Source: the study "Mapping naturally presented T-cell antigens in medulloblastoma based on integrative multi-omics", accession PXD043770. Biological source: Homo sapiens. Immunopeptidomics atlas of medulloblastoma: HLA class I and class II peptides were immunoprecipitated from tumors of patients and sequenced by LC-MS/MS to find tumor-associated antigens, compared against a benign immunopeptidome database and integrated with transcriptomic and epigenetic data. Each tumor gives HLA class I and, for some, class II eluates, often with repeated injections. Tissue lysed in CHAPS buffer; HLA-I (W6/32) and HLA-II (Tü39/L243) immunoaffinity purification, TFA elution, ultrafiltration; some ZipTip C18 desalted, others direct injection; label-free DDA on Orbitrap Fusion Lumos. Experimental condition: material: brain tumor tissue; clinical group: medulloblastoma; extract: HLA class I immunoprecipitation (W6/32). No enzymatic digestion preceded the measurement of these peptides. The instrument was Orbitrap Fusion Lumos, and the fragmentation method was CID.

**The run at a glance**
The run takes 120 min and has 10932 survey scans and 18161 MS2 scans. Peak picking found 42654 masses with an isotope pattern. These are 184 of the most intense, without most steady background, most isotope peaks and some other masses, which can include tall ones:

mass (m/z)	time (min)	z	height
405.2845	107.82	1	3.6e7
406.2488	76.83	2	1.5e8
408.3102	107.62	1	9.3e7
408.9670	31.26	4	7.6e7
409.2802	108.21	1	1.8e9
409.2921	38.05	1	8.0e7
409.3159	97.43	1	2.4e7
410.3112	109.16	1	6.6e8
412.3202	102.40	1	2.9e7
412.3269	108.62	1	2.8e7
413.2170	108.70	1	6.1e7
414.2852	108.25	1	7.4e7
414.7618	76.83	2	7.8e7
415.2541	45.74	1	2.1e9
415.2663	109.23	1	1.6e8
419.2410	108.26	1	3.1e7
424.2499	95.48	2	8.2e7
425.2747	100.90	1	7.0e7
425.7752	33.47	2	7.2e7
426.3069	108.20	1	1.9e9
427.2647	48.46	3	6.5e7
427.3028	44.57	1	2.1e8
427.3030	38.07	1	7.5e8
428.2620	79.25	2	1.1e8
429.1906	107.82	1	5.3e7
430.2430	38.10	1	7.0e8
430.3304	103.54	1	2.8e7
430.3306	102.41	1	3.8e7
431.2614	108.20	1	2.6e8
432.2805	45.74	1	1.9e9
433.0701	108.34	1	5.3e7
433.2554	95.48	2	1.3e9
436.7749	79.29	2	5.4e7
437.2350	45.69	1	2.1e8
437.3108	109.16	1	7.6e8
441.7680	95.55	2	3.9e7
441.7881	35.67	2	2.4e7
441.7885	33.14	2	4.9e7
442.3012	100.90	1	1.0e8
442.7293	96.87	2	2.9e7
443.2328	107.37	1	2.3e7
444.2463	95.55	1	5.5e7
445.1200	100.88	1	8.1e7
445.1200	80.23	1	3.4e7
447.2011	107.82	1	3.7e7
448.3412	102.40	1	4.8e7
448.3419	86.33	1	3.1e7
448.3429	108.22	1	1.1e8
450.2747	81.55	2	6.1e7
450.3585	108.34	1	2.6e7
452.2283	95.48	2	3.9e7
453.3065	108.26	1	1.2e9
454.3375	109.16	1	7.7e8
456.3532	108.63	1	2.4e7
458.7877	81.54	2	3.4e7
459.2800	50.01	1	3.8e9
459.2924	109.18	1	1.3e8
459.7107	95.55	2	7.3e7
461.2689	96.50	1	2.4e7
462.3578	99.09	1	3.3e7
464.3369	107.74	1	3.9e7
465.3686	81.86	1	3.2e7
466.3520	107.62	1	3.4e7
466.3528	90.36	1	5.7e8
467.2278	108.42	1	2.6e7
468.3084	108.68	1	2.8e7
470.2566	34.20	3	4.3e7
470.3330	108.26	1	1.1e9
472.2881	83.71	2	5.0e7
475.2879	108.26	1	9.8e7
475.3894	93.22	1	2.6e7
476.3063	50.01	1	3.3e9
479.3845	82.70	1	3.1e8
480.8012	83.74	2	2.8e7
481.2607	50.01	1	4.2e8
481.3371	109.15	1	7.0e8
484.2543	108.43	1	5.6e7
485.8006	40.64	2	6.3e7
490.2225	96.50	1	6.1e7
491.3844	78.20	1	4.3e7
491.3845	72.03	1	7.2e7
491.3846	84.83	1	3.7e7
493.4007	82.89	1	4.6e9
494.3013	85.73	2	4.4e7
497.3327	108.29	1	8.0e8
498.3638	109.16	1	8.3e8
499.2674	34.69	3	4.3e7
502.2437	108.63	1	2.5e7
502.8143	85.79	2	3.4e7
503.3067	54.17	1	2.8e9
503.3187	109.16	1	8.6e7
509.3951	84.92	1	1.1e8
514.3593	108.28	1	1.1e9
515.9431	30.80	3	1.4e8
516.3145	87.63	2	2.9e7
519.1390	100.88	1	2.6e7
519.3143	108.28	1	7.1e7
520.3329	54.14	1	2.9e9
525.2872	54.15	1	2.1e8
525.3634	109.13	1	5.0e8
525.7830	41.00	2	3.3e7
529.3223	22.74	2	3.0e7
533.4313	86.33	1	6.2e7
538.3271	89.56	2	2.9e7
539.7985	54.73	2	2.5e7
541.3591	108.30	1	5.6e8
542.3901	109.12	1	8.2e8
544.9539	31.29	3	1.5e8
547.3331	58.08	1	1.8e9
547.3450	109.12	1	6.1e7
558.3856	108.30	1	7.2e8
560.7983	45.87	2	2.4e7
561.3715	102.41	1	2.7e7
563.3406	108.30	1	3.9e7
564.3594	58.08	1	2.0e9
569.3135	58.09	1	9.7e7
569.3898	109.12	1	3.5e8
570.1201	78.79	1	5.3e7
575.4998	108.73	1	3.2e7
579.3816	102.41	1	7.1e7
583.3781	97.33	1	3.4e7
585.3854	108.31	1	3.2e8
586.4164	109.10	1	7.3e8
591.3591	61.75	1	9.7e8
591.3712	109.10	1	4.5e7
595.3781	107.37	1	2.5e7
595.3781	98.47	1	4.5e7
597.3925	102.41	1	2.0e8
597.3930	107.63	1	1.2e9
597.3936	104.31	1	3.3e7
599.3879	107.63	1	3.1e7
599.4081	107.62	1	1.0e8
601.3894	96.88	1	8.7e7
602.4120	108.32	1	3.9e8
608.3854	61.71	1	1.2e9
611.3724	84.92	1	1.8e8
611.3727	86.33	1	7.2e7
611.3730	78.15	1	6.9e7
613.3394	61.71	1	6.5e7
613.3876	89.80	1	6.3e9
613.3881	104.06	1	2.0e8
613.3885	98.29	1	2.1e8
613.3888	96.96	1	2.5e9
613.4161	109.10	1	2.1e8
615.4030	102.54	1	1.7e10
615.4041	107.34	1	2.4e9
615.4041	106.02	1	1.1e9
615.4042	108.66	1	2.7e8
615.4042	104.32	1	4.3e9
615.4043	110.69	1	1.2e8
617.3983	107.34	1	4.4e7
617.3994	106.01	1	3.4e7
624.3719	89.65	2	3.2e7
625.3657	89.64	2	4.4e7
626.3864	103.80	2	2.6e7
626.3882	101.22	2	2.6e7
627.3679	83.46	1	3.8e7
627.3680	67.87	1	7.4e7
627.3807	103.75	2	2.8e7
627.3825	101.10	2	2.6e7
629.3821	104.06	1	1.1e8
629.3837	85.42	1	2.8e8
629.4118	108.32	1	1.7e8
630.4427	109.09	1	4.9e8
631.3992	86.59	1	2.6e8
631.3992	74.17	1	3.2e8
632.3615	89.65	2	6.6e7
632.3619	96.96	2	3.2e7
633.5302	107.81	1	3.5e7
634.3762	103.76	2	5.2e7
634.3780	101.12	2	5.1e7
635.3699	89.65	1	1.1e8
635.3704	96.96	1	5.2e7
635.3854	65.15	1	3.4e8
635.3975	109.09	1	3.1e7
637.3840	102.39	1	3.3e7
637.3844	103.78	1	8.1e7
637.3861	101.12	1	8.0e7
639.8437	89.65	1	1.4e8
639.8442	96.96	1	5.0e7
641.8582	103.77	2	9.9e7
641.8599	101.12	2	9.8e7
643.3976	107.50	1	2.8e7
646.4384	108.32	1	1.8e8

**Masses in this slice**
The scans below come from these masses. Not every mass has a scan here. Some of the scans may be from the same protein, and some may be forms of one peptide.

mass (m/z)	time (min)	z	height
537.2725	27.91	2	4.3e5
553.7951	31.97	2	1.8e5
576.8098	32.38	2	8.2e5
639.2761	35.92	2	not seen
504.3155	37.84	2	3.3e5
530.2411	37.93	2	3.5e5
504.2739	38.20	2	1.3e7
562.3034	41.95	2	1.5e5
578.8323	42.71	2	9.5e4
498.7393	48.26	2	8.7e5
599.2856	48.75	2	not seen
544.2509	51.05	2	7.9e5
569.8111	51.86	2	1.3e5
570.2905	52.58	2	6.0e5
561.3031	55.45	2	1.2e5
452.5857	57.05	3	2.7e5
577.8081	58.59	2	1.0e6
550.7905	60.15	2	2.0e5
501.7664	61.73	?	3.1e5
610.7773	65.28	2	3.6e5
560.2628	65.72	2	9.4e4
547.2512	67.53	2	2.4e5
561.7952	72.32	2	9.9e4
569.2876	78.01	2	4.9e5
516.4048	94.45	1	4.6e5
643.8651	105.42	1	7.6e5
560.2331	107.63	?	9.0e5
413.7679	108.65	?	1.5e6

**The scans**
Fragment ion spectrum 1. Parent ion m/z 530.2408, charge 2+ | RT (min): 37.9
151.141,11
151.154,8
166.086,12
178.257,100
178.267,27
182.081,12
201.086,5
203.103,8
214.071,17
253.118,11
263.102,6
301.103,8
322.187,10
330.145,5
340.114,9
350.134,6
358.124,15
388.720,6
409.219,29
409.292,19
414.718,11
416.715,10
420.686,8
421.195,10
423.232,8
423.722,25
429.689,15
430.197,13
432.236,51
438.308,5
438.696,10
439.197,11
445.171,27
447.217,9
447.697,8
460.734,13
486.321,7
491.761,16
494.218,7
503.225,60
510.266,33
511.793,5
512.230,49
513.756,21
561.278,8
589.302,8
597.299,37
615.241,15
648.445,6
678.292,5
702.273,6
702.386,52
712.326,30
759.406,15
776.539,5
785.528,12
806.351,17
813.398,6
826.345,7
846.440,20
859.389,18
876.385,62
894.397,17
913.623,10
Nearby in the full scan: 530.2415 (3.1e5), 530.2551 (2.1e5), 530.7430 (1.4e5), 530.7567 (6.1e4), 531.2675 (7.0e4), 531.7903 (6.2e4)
Best candidate: EAFDSTSRF [0.99]
Source protein: 3-hydroxy-3-methylglutaryl-coenzyme A reductase (HMGCR, P04035)
Peak annotations:
166.086,y1
322.187,y2
409.219,y3
510.266,y4
597.299,y5
712.326,y6
859.389,y7
430.197,y7^2
201.086,b2
894.397,b8
447.697,b8^2
421.195,y7-H2O^2
330.145,b3-H2O
445.171,b4-H2O
876.385,b8-H2O
438.696,b8-H2O^2
350.134,internal FDS

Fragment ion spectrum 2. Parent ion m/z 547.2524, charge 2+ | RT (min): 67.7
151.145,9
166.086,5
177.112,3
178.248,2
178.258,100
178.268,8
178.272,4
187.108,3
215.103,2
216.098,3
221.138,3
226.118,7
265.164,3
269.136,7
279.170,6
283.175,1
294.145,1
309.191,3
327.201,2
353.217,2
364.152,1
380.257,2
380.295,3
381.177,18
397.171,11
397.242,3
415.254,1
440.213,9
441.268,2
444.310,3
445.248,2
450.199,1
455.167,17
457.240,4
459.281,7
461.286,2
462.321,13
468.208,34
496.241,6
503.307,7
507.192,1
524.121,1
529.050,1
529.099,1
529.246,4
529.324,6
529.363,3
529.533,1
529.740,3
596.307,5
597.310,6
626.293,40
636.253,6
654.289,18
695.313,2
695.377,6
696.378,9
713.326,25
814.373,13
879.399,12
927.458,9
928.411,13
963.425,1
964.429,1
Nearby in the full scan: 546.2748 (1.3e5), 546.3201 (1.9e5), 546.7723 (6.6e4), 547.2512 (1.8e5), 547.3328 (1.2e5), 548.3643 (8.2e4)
Best candidate: DVPQWSSQF [0.99]
Source protein: Abasic site processing protein HMCES (HMCES, Q96FZ2)
Peak annotations:
166.086,y1
294.145,y2
381.177,y3
468.208,y4
654.289,y5
879.399,y7
215.103,b2
440.213,b4
626.293,b5
713.326,b6
928.411,b8
364.152,y3-NH3
450.199,y4-H2O
695.313,b6-H2O
187.108,a2

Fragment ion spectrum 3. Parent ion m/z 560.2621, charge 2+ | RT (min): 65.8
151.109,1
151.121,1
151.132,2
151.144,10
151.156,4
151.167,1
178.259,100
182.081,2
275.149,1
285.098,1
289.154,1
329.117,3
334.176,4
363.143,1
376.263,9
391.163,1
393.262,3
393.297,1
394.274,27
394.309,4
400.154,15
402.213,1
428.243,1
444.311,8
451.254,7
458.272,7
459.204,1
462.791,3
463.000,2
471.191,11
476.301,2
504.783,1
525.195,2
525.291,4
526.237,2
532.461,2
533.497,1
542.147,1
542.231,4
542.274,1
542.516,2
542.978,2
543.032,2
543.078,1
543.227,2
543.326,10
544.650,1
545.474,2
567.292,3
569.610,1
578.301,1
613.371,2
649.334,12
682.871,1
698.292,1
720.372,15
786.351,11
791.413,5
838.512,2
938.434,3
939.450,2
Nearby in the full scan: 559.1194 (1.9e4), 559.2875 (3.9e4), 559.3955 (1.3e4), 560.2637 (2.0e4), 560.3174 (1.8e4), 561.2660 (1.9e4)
Best candidate: AVYPFAAAM(ox)Y [0.99]
Source protein: Ras GTPase-activating-like protein IQGAP2 (IQGAP2, Q13576)
Peak annotations:
182.081,y1
329.117,y2
400.154,y3
471.191,y4
542.231,y5
786.351,y7
334.176,b3
578.301,b5
649.334,b6
720.372,b7
791.413,b8

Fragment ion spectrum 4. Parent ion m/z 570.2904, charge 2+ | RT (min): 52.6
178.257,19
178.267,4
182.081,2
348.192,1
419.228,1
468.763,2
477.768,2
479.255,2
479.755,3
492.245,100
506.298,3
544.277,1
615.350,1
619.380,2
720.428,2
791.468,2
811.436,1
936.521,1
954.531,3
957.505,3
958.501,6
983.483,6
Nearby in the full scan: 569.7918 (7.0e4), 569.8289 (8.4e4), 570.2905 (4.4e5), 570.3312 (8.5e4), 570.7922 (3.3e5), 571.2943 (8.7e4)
Best candidate: GVPDNIKSFY [0.90]
Source protein: Dedicator of cytokinesis protein 4 (DOCK4, Q8N1I0)
Peak annotations:
182.081,y1
544.277,y4
983.483,y8
492.245,y8^2
811.436,b8
958.501,b9
479.755,b9^2

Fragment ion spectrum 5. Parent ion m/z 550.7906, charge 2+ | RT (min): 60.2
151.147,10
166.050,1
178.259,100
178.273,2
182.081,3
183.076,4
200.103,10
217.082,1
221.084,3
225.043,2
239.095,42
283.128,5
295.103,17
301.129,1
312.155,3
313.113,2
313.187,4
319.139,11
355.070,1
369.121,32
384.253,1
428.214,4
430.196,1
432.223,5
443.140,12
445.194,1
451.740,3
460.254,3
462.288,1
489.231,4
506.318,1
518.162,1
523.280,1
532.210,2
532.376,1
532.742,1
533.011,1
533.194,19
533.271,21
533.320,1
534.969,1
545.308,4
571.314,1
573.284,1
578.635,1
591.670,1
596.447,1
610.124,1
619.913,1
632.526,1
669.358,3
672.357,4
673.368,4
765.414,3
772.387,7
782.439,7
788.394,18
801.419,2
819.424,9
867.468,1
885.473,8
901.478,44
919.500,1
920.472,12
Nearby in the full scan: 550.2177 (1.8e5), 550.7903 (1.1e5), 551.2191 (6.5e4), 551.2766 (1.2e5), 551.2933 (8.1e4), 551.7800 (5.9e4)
Best candidate: AQLDQLLHY [0.99]
Source protein: Secretogranin-1 (CHGB, P05060)
Peak annotations:
182.081,y1
319.139,y2
432.223,y3
545.308,y4
673.368,y5
788.394,y6
901.478,y7
200.103,b2
313.187,b3
428.214,b4
669.358,b6
782.439,b7
919.500,b8
460.254,b8^2
301.129,y2-H2O
183.076,b2-NH3
765.414,b7-NH3
451.740,b8-NH3^2
Likely interfering peptide: DTLDKVFTY, 2+, precursor 551.28. Ions: b2 217.082, y2 283.128, y3 430.196, b4 445.194, b5 573.284, b6 672.357, y6 772.387, b7 819.424, y7 885.473, b8 920.472

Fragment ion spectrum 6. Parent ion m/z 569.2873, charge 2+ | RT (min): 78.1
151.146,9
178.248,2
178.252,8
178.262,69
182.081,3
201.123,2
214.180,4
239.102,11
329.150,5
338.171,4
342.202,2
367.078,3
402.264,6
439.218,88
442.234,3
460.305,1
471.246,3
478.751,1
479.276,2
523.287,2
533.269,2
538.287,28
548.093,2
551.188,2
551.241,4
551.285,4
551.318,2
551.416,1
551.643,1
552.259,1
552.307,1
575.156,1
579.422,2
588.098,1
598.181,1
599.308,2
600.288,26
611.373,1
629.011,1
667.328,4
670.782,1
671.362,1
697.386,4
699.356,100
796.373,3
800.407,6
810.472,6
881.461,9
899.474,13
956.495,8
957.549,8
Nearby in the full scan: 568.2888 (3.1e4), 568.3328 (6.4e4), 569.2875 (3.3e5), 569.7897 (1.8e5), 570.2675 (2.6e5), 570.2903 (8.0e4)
Best candidate: DIIEEVTVGY [0.99]
Source protein: Ras GTPase-activating-like protein IQGAP2 (IQGAP2, Q13576)
Peak annotations:
182.081,y1
239.102,y2
338.171,y3
439.218,y4
538.287,y5
667.328,y6
796.373,y7
342.202,b3
471.246,b4
600.288,b5
699.356,b6
800.407,b7
899.474,b8
956.495,b9
881.461,b8-H2O
201.123,a2
671.362,a6

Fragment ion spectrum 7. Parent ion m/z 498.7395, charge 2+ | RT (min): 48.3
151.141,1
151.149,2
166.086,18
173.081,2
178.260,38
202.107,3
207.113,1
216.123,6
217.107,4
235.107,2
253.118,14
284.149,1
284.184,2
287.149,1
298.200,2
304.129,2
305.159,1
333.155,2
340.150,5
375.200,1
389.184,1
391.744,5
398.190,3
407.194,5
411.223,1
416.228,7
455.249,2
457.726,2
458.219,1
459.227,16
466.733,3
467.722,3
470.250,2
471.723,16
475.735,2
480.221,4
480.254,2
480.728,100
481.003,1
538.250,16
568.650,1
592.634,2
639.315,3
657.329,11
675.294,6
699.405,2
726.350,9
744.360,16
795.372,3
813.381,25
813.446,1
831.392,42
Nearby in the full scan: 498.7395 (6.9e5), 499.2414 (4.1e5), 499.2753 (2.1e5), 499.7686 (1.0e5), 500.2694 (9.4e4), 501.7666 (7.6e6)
Best candidate: IPM(ox)TPTSSF [0.99]
Source protein: Interferon regulatory factor 2-binding protein 2 (IRF2BP2, Q7Z5L9)
Peak annotations:
166.086,y1
253.118,y2
340.150,y3
538.250,y5
459.227,b4
657.329,b6
744.360,b7
831.392,b8
235.107,y2-H2O
639.315,b6-H2O
726.350,b7-H2O
813.381,b8-H2O

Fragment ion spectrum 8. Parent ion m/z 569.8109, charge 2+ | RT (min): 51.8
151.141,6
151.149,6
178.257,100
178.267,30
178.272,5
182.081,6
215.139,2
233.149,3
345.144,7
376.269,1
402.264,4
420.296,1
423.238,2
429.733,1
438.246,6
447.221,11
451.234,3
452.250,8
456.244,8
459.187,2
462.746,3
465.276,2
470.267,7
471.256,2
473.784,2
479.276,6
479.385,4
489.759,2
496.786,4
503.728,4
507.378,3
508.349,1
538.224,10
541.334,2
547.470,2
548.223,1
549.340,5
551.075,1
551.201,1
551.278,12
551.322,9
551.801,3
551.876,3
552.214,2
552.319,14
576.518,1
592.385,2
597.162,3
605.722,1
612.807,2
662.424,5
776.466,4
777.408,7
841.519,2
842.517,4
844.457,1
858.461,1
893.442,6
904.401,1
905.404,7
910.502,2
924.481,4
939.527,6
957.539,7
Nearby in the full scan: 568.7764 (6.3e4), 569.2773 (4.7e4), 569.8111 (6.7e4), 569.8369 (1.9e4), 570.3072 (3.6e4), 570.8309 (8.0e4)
Best candidate: TLFPEKQIY [0.99]
Source protein: Zinc finger protein 281 (ZNF281, Q9Y2X9)
Peak annotations:
182.081,y1
551.322,y4
777.408,y6
924.481,y7
462.746,y7^2
215.139,b2
844.457,b7
957.539,b8
479.276,b8^2
939.527,b8-H2O
470.267,b8-H2O^2

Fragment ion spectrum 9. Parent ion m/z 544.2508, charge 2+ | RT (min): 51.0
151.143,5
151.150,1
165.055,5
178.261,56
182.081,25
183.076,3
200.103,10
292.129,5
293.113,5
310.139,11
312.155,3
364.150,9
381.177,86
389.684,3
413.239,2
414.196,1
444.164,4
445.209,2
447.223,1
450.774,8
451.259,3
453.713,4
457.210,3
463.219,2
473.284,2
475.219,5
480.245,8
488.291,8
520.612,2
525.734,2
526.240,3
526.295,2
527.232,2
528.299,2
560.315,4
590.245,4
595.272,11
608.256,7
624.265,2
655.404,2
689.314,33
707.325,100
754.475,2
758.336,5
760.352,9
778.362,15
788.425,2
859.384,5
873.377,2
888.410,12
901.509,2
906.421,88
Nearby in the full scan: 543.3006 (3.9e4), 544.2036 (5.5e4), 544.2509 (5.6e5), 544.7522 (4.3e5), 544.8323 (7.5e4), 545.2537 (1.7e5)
Best candidate: EVTYDVAQY [0.99]
Source protein: Ras association domain-containing protein 2 (RASSF2, P50749)
Peak annotations:
182.081,y1
310.139,y2
381.177,y3
480.245,y4
595.272,y5
758.336,y6
859.384,y7
608.256,b5
707.325,b6
778.362,b7
906.421,b8
292.129,y2-H2O
293.113,y2-NH3
364.150,y3-NH3
463.219,y4-NH3
312.155,b3-H2O
475.219,b4-H2O
590.245,b5-H2O
689.314,b6-H2O
760.352,b7-H2O
888.410,b8-H2O
200.103,internal AQ
414.196,internal DVAQ

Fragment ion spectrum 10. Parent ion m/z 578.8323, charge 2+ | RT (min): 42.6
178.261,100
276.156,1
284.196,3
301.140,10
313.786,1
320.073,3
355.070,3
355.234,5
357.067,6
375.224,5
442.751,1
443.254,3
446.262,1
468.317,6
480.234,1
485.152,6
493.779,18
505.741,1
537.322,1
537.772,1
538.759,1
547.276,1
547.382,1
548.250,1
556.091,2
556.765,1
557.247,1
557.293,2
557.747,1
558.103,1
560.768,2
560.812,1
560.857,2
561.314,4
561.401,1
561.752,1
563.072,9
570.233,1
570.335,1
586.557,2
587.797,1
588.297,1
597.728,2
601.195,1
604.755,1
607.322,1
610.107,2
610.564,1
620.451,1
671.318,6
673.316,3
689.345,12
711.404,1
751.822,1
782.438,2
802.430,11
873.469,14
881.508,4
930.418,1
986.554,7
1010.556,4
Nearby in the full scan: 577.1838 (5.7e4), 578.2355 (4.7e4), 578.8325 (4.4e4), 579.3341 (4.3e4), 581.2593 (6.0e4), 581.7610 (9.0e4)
Best candidate: AVIAINEAVEK [0.99]
Source protein: Ras GTPase-activating-like protein IQGAP2 (IQGAP2, Q13576)
Peak annotations:
276.156,y2
375.224,y3
446.262,y4
689.345,y6
802.430,y7
873.469,y8
986.554,y9
493.779,y9^2
284.196,b3
355.234,b4
468.317,b5
711.404,b7
782.438,b8
881.508,b9
1010.556,b10
557.293,y5-H2O

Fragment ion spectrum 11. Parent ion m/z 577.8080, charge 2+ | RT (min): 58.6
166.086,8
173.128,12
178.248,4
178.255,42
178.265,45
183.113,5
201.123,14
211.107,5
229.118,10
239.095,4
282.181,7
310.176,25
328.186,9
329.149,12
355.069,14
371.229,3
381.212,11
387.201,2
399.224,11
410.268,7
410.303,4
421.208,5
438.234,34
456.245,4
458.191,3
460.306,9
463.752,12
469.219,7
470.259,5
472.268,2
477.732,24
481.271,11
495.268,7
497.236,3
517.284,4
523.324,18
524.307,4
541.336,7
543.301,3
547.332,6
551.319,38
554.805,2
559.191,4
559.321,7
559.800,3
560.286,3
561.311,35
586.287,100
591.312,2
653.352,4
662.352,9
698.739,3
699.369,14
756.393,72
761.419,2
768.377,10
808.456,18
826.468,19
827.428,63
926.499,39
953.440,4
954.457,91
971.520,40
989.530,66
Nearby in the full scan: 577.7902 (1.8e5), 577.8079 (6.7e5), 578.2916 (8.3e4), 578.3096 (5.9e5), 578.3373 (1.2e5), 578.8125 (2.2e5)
Best candidate: EVVAGIKEYF [0.99]
Source protein: Mortality factor 4-like protein 1 (MORF4L1, Q9UBU8) (or a close relative)
Peak annotations:
166.086,y1
329.149,y2
458.191,y3
586.287,y4
699.369,y5
756.393,y6
827.428,y7
926.499,y8
463.752,y8^2
229.118,b2
328.186,b3
399.224,b4
456.245,b5
826.468,b8
989.530,b9
495.268,b9^2
211.107,b2-H2O
310.176,b3-H2O
381.212,b4-H2O
438.234,b5-H2O
551.319,b6-H2O
808.456,b8-H2O
971.520,b9-H2O
201.123,a2
371.229,a4
421.208,internal KEY

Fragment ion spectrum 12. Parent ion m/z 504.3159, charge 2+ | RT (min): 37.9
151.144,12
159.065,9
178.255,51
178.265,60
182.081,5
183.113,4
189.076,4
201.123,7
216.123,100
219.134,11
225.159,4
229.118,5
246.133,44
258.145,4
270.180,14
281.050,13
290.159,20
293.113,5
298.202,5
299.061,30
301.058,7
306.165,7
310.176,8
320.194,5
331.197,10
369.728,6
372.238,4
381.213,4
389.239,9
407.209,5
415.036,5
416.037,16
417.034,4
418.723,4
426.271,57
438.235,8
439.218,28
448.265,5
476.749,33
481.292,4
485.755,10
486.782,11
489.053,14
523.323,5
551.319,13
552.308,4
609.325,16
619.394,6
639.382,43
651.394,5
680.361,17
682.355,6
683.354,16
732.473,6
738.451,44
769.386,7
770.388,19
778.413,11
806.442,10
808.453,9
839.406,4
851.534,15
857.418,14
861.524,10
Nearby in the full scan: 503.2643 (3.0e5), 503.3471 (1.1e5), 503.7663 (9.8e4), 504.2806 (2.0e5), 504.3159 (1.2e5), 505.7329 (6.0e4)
Best candidate: GVIVHIIEK [0.99]
Source protein: Proteasome subunit beta type-3 (PSMB3, P49720)
Peak annotations:
389.239,y3
639.382,y5
320.194,y5^2
738.451,y6
369.728,y6^2
851.534,y7
426.271,y7^2
270.180,b3
619.394,b6
732.473,b7
861.524,b8
258.145,y2-H2O

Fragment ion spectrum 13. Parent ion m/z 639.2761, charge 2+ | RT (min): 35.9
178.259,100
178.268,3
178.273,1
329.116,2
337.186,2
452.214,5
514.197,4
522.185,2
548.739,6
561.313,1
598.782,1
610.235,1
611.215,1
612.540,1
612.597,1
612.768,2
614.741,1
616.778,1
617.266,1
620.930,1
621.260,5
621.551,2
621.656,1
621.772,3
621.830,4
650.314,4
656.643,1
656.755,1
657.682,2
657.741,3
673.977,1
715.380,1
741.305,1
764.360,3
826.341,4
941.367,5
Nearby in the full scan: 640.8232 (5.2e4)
Best candidate: (pyro)-QPKDPTNGQM(ox)Y [0.99]
Source protein: Ubiquitin conjugation factor E4 A (UBE4A, Q14139)
Peak annotations:
329.116,y2
514.197,y4
826.341,y7
941.367,y8
337.186,b3
452.214,b4
650.314,b6
764.360,b7
548.739,b10^2
611.215,y5-NH3

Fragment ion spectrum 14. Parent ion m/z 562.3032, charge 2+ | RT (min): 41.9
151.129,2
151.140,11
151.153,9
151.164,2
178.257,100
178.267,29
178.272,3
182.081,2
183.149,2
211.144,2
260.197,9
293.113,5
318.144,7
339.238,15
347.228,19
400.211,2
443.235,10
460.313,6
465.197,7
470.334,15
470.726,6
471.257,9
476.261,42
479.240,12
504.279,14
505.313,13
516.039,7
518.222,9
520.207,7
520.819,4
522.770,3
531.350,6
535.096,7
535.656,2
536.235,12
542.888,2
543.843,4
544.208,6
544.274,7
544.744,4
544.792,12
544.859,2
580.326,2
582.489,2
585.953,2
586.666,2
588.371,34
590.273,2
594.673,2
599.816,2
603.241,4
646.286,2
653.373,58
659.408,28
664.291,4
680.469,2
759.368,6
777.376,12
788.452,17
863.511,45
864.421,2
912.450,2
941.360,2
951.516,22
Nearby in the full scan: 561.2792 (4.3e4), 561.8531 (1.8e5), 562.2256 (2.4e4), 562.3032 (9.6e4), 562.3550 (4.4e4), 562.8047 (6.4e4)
Best candidate: ATYEAGALSLK [0.99]
Source protein: Alsin (ALS2, Q96Q42)
Peak annotations:
260.197,y2
347.228,y3
460.313,y4
531.350,y5
588.371,y6
659.408,y7
788.452,y8
951.516,y9
476.261,y9^2
465.197,b4
536.235,b5
664.291,b7
777.376,b8
318.144,b3-H2O
518.222,b5-H2O
646.286,b7-H2O
759.368,b8-H2O

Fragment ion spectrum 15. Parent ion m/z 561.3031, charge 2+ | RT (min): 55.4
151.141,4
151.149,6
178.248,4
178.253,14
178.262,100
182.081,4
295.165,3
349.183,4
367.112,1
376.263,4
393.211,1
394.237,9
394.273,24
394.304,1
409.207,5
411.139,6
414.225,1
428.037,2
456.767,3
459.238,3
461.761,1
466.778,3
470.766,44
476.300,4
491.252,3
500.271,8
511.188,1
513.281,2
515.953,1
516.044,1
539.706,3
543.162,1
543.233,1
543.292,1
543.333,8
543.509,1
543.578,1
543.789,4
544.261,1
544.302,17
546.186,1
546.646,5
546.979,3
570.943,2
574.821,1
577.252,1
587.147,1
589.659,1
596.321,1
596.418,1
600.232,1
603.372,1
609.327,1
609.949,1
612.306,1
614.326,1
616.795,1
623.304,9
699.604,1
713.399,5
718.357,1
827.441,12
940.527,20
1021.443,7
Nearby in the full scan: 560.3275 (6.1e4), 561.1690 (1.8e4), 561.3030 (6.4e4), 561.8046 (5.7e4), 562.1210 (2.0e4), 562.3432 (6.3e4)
Best candidate: HVIYTVNLY [0.99]
Source protein: C-X-C chemokine receptor type 4 (CXCR4, P61073)
Peak annotations:
182.081,y1
295.165,y2
409.207,y3
609.327,y5
513.281,b4
614.326,b5
713.399,b6
827.441,b7
414.225,b7^2
940.527,b8
470.766,b8^2
491.252,y4-NH3
596.321,b5-H2O
461.761,b8-H2O^2

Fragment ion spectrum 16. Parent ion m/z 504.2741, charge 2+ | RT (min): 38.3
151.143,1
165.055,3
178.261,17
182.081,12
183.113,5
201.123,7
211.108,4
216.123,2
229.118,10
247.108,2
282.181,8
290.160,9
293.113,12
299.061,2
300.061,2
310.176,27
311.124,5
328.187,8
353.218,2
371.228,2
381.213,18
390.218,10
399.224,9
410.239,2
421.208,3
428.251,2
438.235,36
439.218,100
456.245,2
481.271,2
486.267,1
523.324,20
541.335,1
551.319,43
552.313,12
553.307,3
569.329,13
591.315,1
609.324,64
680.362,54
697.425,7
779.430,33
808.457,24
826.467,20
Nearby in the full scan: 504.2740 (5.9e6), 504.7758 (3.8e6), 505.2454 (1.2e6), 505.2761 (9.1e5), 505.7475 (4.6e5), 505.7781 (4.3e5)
Compared with scan 11, this peptide measures about 147.07 Da lighter. Recurring here: that scan's b2, b3, b4, b5 and b8. Moved by the same mass: that scan's y2 to 182.081 (y1 here), y3 to 311.124 (y2 here), y4 to 439.218 (y3 here), y6 to 609.324 (y5 here), y7 to 680.362 (y6 here).
Best candidate: EVVAGIKEY [0.99]
Source protein: Mortality factor 4-like protein 1 (MORF4L1, Q9UBU8) (or a close relative)
Peak annotations:
182.081,y1
311.124,y2
439.218,y3
609.324,y5
680.362,y6
779.430,y7
390.218,y7^2
229.118,b2
328.187,b3
399.224,b4
456.245,b5
569.329,b6
697.425,b7
826.467,b8
293.113,y2-H2O
421.208,y3-H2O
591.315,y5-H2O
211.108,b2-H2O
310.176,b3-H2O
381.213,b4-H2O
438.235,b5-H2O
551.319,b6-H2O
808.457,b8-H2O
201.123,a2
371.228,a4
428.251,a5
541.335,a6

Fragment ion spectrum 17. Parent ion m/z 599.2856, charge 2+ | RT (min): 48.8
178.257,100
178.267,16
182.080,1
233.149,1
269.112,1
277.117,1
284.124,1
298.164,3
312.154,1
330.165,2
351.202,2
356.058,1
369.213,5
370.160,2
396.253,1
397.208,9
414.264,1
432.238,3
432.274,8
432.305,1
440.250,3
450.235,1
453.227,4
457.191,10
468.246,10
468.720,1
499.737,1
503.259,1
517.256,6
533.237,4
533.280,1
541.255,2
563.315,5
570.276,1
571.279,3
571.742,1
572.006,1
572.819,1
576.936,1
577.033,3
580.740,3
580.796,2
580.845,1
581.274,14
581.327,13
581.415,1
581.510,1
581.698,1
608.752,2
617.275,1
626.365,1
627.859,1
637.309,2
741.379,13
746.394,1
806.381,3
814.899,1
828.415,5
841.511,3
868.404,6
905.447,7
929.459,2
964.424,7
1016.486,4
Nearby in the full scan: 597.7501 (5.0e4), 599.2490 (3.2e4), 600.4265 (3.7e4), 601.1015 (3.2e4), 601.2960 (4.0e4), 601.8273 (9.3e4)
Best candidate: EVTPNSLSTSY [0.99]
Source protein: Ankyrin repeat and KH domain-containing protein 1 (ANKHD1, Q8IWZ3)
Peak annotations:
182.080,y1
269.112,y2
370.160,y3
457.191,y4
570.276,y5
868.404,y8
330.165,b3
541.255,b5
741.379,b7
828.415,b8
929.459,b9
1016.486,b10
312.154,b3-H2O

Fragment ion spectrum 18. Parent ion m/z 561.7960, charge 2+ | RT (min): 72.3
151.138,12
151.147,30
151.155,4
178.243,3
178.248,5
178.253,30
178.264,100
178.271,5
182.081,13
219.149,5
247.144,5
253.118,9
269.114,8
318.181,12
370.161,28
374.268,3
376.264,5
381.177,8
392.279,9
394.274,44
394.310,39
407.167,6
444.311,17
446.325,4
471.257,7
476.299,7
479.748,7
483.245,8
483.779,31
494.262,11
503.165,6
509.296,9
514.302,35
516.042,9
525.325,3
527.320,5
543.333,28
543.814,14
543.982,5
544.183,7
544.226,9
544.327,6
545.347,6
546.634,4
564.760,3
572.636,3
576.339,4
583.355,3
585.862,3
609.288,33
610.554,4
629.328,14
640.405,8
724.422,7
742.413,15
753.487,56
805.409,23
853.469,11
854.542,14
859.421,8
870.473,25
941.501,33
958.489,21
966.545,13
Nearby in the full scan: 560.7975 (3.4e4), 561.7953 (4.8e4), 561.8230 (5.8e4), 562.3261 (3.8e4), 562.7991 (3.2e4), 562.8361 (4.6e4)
Best candidate: FVAPVDLQAY [0.99]
Source protein: PH-interacting protein (PHIP, Q8WWQ0)
Peak annotations:
182.081,y1
253.118,y2
381.177,y3
494.262,y4
609.288,y5
805.409,y7
247.144,b2
318.181,b3
514.302,b5
629.328,b6
742.413,b7
870.473,b8
941.501,b9
859.421,y8-NH3
958.489,y9-NH3
219.149,a2
Likely interfering peptide: GVIEKLLTSY, 2+, precursor 561.82. Ions: y2 269.114, y3 370.161, y4 483.245, b5 527.320, b6 640.405, y6 724.422, b7 753.487, y7 853.469, y8 966.545

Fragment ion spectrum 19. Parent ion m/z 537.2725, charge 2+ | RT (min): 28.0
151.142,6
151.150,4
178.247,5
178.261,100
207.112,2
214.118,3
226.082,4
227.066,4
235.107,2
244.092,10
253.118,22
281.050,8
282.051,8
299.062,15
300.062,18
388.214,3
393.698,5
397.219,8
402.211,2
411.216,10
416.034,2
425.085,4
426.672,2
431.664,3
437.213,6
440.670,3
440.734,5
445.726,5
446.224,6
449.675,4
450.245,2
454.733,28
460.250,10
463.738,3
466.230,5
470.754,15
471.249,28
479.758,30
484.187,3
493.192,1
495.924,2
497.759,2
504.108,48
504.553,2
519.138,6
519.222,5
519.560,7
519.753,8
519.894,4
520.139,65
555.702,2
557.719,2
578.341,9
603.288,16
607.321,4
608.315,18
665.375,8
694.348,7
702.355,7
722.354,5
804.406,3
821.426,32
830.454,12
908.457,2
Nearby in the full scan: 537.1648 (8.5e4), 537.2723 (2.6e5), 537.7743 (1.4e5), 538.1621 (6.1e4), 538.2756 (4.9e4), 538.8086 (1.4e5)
Best candidate: DQKVHNVSF [0.99]
Source protein: Beta-parvin (PARVB, Q9HBI1)
Peak annotations:
253.118,y2
466.230,y4
603.288,y5
702.355,y6
830.454,y7
479.758,y8^2
244.092,b2
608.315,b5
722.354,b6
821.426,b7
411.216,b7^2
908.457,b8
454.733,b8^2
235.107,y2-H2O
470.754,y8-H2O^2
226.082,b2-H2O
227.066,b2-NH3
804.406,b7-NH3
402.211,b7-H2O^2
445.726,b8-H2O^2
446.224,b8-NH3^2
450.245,internal VHNV

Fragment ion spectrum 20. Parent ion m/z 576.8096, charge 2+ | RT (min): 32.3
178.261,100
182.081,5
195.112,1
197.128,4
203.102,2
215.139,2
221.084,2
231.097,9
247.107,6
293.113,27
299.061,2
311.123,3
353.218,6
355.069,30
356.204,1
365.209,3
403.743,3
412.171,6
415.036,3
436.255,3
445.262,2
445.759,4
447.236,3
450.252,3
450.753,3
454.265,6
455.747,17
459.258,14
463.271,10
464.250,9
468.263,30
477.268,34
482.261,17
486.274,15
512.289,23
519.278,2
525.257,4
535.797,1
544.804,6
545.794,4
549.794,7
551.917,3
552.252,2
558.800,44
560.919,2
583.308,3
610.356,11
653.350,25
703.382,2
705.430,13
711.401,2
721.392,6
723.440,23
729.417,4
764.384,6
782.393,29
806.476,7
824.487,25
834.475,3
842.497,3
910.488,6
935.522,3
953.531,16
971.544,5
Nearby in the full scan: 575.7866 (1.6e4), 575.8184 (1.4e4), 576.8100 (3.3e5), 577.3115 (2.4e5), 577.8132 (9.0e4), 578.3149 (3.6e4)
Best candidate: ELKEKLTEY [0.99]
Source protein: Polypeptide N-acetylgalactosaminyltransferase 18 (GALNT18, Q6P9A2)
Peak annotations:
182.081,y1
311.123,y2
412.171,y3
525.257,y4
653.350,y5
782.393,y6
910.488,y7
455.747,y7^2
512.289,y8^2
842.497,b7
971.544,b8
486.274,b8^2
293.113,y2-H2O
764.384,y6-H2O
447.236,y7-NH3^2
353.218,b3-H2O
482.261,b4-H2O
610.356,b5-H2O
723.440,b6-H2O
824.487,b7-H2O
953.531,b8-H2O
477.268,b8-H2O^2
215.139,a2
203.102,internal TE-CO
231.097,internal TE

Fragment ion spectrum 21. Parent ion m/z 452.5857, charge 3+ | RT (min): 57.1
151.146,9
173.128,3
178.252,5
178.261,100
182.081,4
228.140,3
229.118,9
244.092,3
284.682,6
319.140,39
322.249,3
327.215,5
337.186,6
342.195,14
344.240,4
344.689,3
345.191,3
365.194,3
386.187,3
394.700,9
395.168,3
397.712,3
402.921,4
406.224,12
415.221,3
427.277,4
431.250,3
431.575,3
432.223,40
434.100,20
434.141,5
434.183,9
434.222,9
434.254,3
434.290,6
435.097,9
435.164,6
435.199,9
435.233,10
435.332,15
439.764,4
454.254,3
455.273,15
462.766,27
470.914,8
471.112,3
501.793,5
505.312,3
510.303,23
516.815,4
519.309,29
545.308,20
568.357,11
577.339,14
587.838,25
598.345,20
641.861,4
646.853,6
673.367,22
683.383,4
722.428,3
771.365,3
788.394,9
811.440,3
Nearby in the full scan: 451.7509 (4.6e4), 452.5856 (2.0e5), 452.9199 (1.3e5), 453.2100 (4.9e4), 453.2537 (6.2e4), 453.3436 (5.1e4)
Relative to scan 5, this peptide measures about 255.17 Da heavier. Recurring here: that scan's y1, y2, y3, y4, y5 and y6. Moved by the same mass, divided by the ion's charge: that scan's b2 to 455.273 (b4 here), b3 to 568.357 (b5 here), b4 to 683.383 (b6 here), b8^2 to 587.838 (b10^2 here).
Best candidate: RVAQLDQLLHY [0.99]
Source protein: Secretogranin-1 (CHGB, P05060)
Peak annotations:
182.081,y1
319.140,y2
432.223,y3
545.308,y4
673.367,y5
337.186,y5^2
788.394,y6
394.700,y6^2
327.215,b3
455.273,b4
228.140,b4^2
568.357,b5
284.682,b5^2
683.383,b6
342.195,b6^2
811.440,b7
406.224,b7^2
462.766,b8^2
519.309,b9^2
587.838,b10^2
771.365,y6-NH3
386.187,y6-NH3^2
397.712,b7-NH3^2
454.254,b8-NH3^2
510.303,b9-H2O^2
427.277,a4
229.118,internal LD
244.092,internal DQ

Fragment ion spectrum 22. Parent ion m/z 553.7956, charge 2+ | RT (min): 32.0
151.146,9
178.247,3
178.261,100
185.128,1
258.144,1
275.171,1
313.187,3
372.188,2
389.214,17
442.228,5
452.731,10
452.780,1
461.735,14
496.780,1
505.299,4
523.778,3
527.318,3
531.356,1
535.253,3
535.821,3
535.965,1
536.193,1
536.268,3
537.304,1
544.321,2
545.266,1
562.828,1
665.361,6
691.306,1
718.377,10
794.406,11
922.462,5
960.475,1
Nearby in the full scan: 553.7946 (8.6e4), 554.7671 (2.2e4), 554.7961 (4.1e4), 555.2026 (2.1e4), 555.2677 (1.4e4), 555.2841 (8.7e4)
Best candidate: ALQEIYNQK [0.99]
Source protein: 1-acyl-sn-glycerol-3-phosphate acyltransferase gamma (AGPAT3, Q9NRZ7)
Peak annotations:
275.171,y2
389.214,y3
665.361,y5
794.406,y6
922.462,y7
461.735,y7^2
185.128,b2
313.187,b3
442.228,b4
718.377,b6
960.475,b8
258.144,y2-NH3
372.188,y3-NH3
535.253,y4-NH3
452.731,y7-H2O^2
537.304,b5-H2O

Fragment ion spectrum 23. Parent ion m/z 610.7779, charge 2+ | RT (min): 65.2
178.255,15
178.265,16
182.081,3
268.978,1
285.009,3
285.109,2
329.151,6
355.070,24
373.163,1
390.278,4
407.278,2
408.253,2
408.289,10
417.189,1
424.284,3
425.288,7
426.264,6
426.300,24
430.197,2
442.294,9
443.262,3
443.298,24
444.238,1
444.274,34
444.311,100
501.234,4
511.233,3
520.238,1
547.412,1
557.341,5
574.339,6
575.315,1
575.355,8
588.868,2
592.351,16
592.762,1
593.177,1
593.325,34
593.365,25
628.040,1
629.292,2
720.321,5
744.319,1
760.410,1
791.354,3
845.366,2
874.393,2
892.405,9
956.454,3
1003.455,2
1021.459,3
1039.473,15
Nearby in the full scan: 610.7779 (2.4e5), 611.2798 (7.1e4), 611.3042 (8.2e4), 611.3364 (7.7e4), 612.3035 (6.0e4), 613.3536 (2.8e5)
Best candidate: EVFTDQATFY [0.90]
Source protein: MAP kinase-interacting serine/threonine-protein kinase 1 (MKNK1, Q9BUB5)
Peak annotations:
182.081,y1
329.151,y2
430.197,y3
501.234,y4
629.292,y5
744.319,y6
845.366,y7
720.321,b6
791.354,b7
892.405,b8
1039.473,b9
874.393,b8-H2O
1021.459,b9-H2O

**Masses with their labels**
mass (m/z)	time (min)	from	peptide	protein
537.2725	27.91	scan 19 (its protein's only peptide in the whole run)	DQKVHNVSF	PARVB (rests on one peptide)
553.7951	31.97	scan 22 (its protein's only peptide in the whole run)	ALQEIYNQK	AGPAT3 (rests on one peptide)
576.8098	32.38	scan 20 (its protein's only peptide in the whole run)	ELKEKLTEY	GALNT18 (rests on one peptide)
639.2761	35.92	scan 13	(pyro)-QPKDPTNGQM(ox)Y	UBE4A
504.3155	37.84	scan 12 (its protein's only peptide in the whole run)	GVIVHIIEK	PSMB3 (rests on one peptide)
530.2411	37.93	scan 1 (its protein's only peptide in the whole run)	EAFDSTSRF	HMGCR (rests on one peptide)
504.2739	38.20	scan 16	EVVAGIKEY	MORF4L1 (or a close relative)
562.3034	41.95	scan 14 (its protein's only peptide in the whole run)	ATYEAGALSLK	ALS2 (rests on one peptide)
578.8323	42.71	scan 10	AVIAINEAVEK	IQGAP2
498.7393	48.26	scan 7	IPM(ox)TPTSSF	IRF2BP2
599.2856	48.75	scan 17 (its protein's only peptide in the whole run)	EVTPNSLSTSY	ANKHD1 (rests on one peptide)
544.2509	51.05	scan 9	EVTYDVAQY	RASSF2
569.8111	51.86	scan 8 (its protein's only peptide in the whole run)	TLFPEKQIY	ZNF281 (rests on one peptide)
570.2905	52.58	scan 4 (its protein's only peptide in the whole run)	GVPDNIKSFY	DOCK4 (rests on one peptide)
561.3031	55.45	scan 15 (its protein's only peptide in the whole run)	HVIYTVNLY	CXCR4 (rests on one peptide)
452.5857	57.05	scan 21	RVAQLDQLLHY	CHGB
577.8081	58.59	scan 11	EVVAGIKEYF	MORF4L1 (or a close relative)
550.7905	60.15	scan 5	AQLDQLLHY	CHGB
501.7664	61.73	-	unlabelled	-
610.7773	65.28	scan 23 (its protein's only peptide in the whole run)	EVFTDQATFY	MKNK1 (rests on one peptide)
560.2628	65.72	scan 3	AVYPFAAAM(ox)Y	IQGAP2
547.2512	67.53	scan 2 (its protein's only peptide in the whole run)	DVPQWSSQF	HMCES (rests on one peptide)
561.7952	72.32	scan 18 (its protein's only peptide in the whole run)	FVAPVDLQAY	PHIP (rests on one peptide)
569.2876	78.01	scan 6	DIIEEVTVGY	IQGAP2
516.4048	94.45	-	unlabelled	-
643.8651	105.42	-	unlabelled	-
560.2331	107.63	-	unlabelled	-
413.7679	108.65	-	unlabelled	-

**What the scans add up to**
- Scans 3, 6 and 10: 3 peptides of Ras GTPase-activating-like protein IQGAP2 (IQGAP2, Q13576). These scans cover residues 217-227, 335-344 and 642-651 of its 1575 residues.
- Scans 5 and 21: 2 peptides of Secretogranin-1 (CHGB, P05060). These scans cover residues 603-613 of its 677 residues.
- Scans 11 and 16: 2 peptides of Mortality factor 4-like protein 1 (MORF4L1, Q9UBU8). These scans cover residues 255-264 of its 362 residues. Each could also come from a close relative.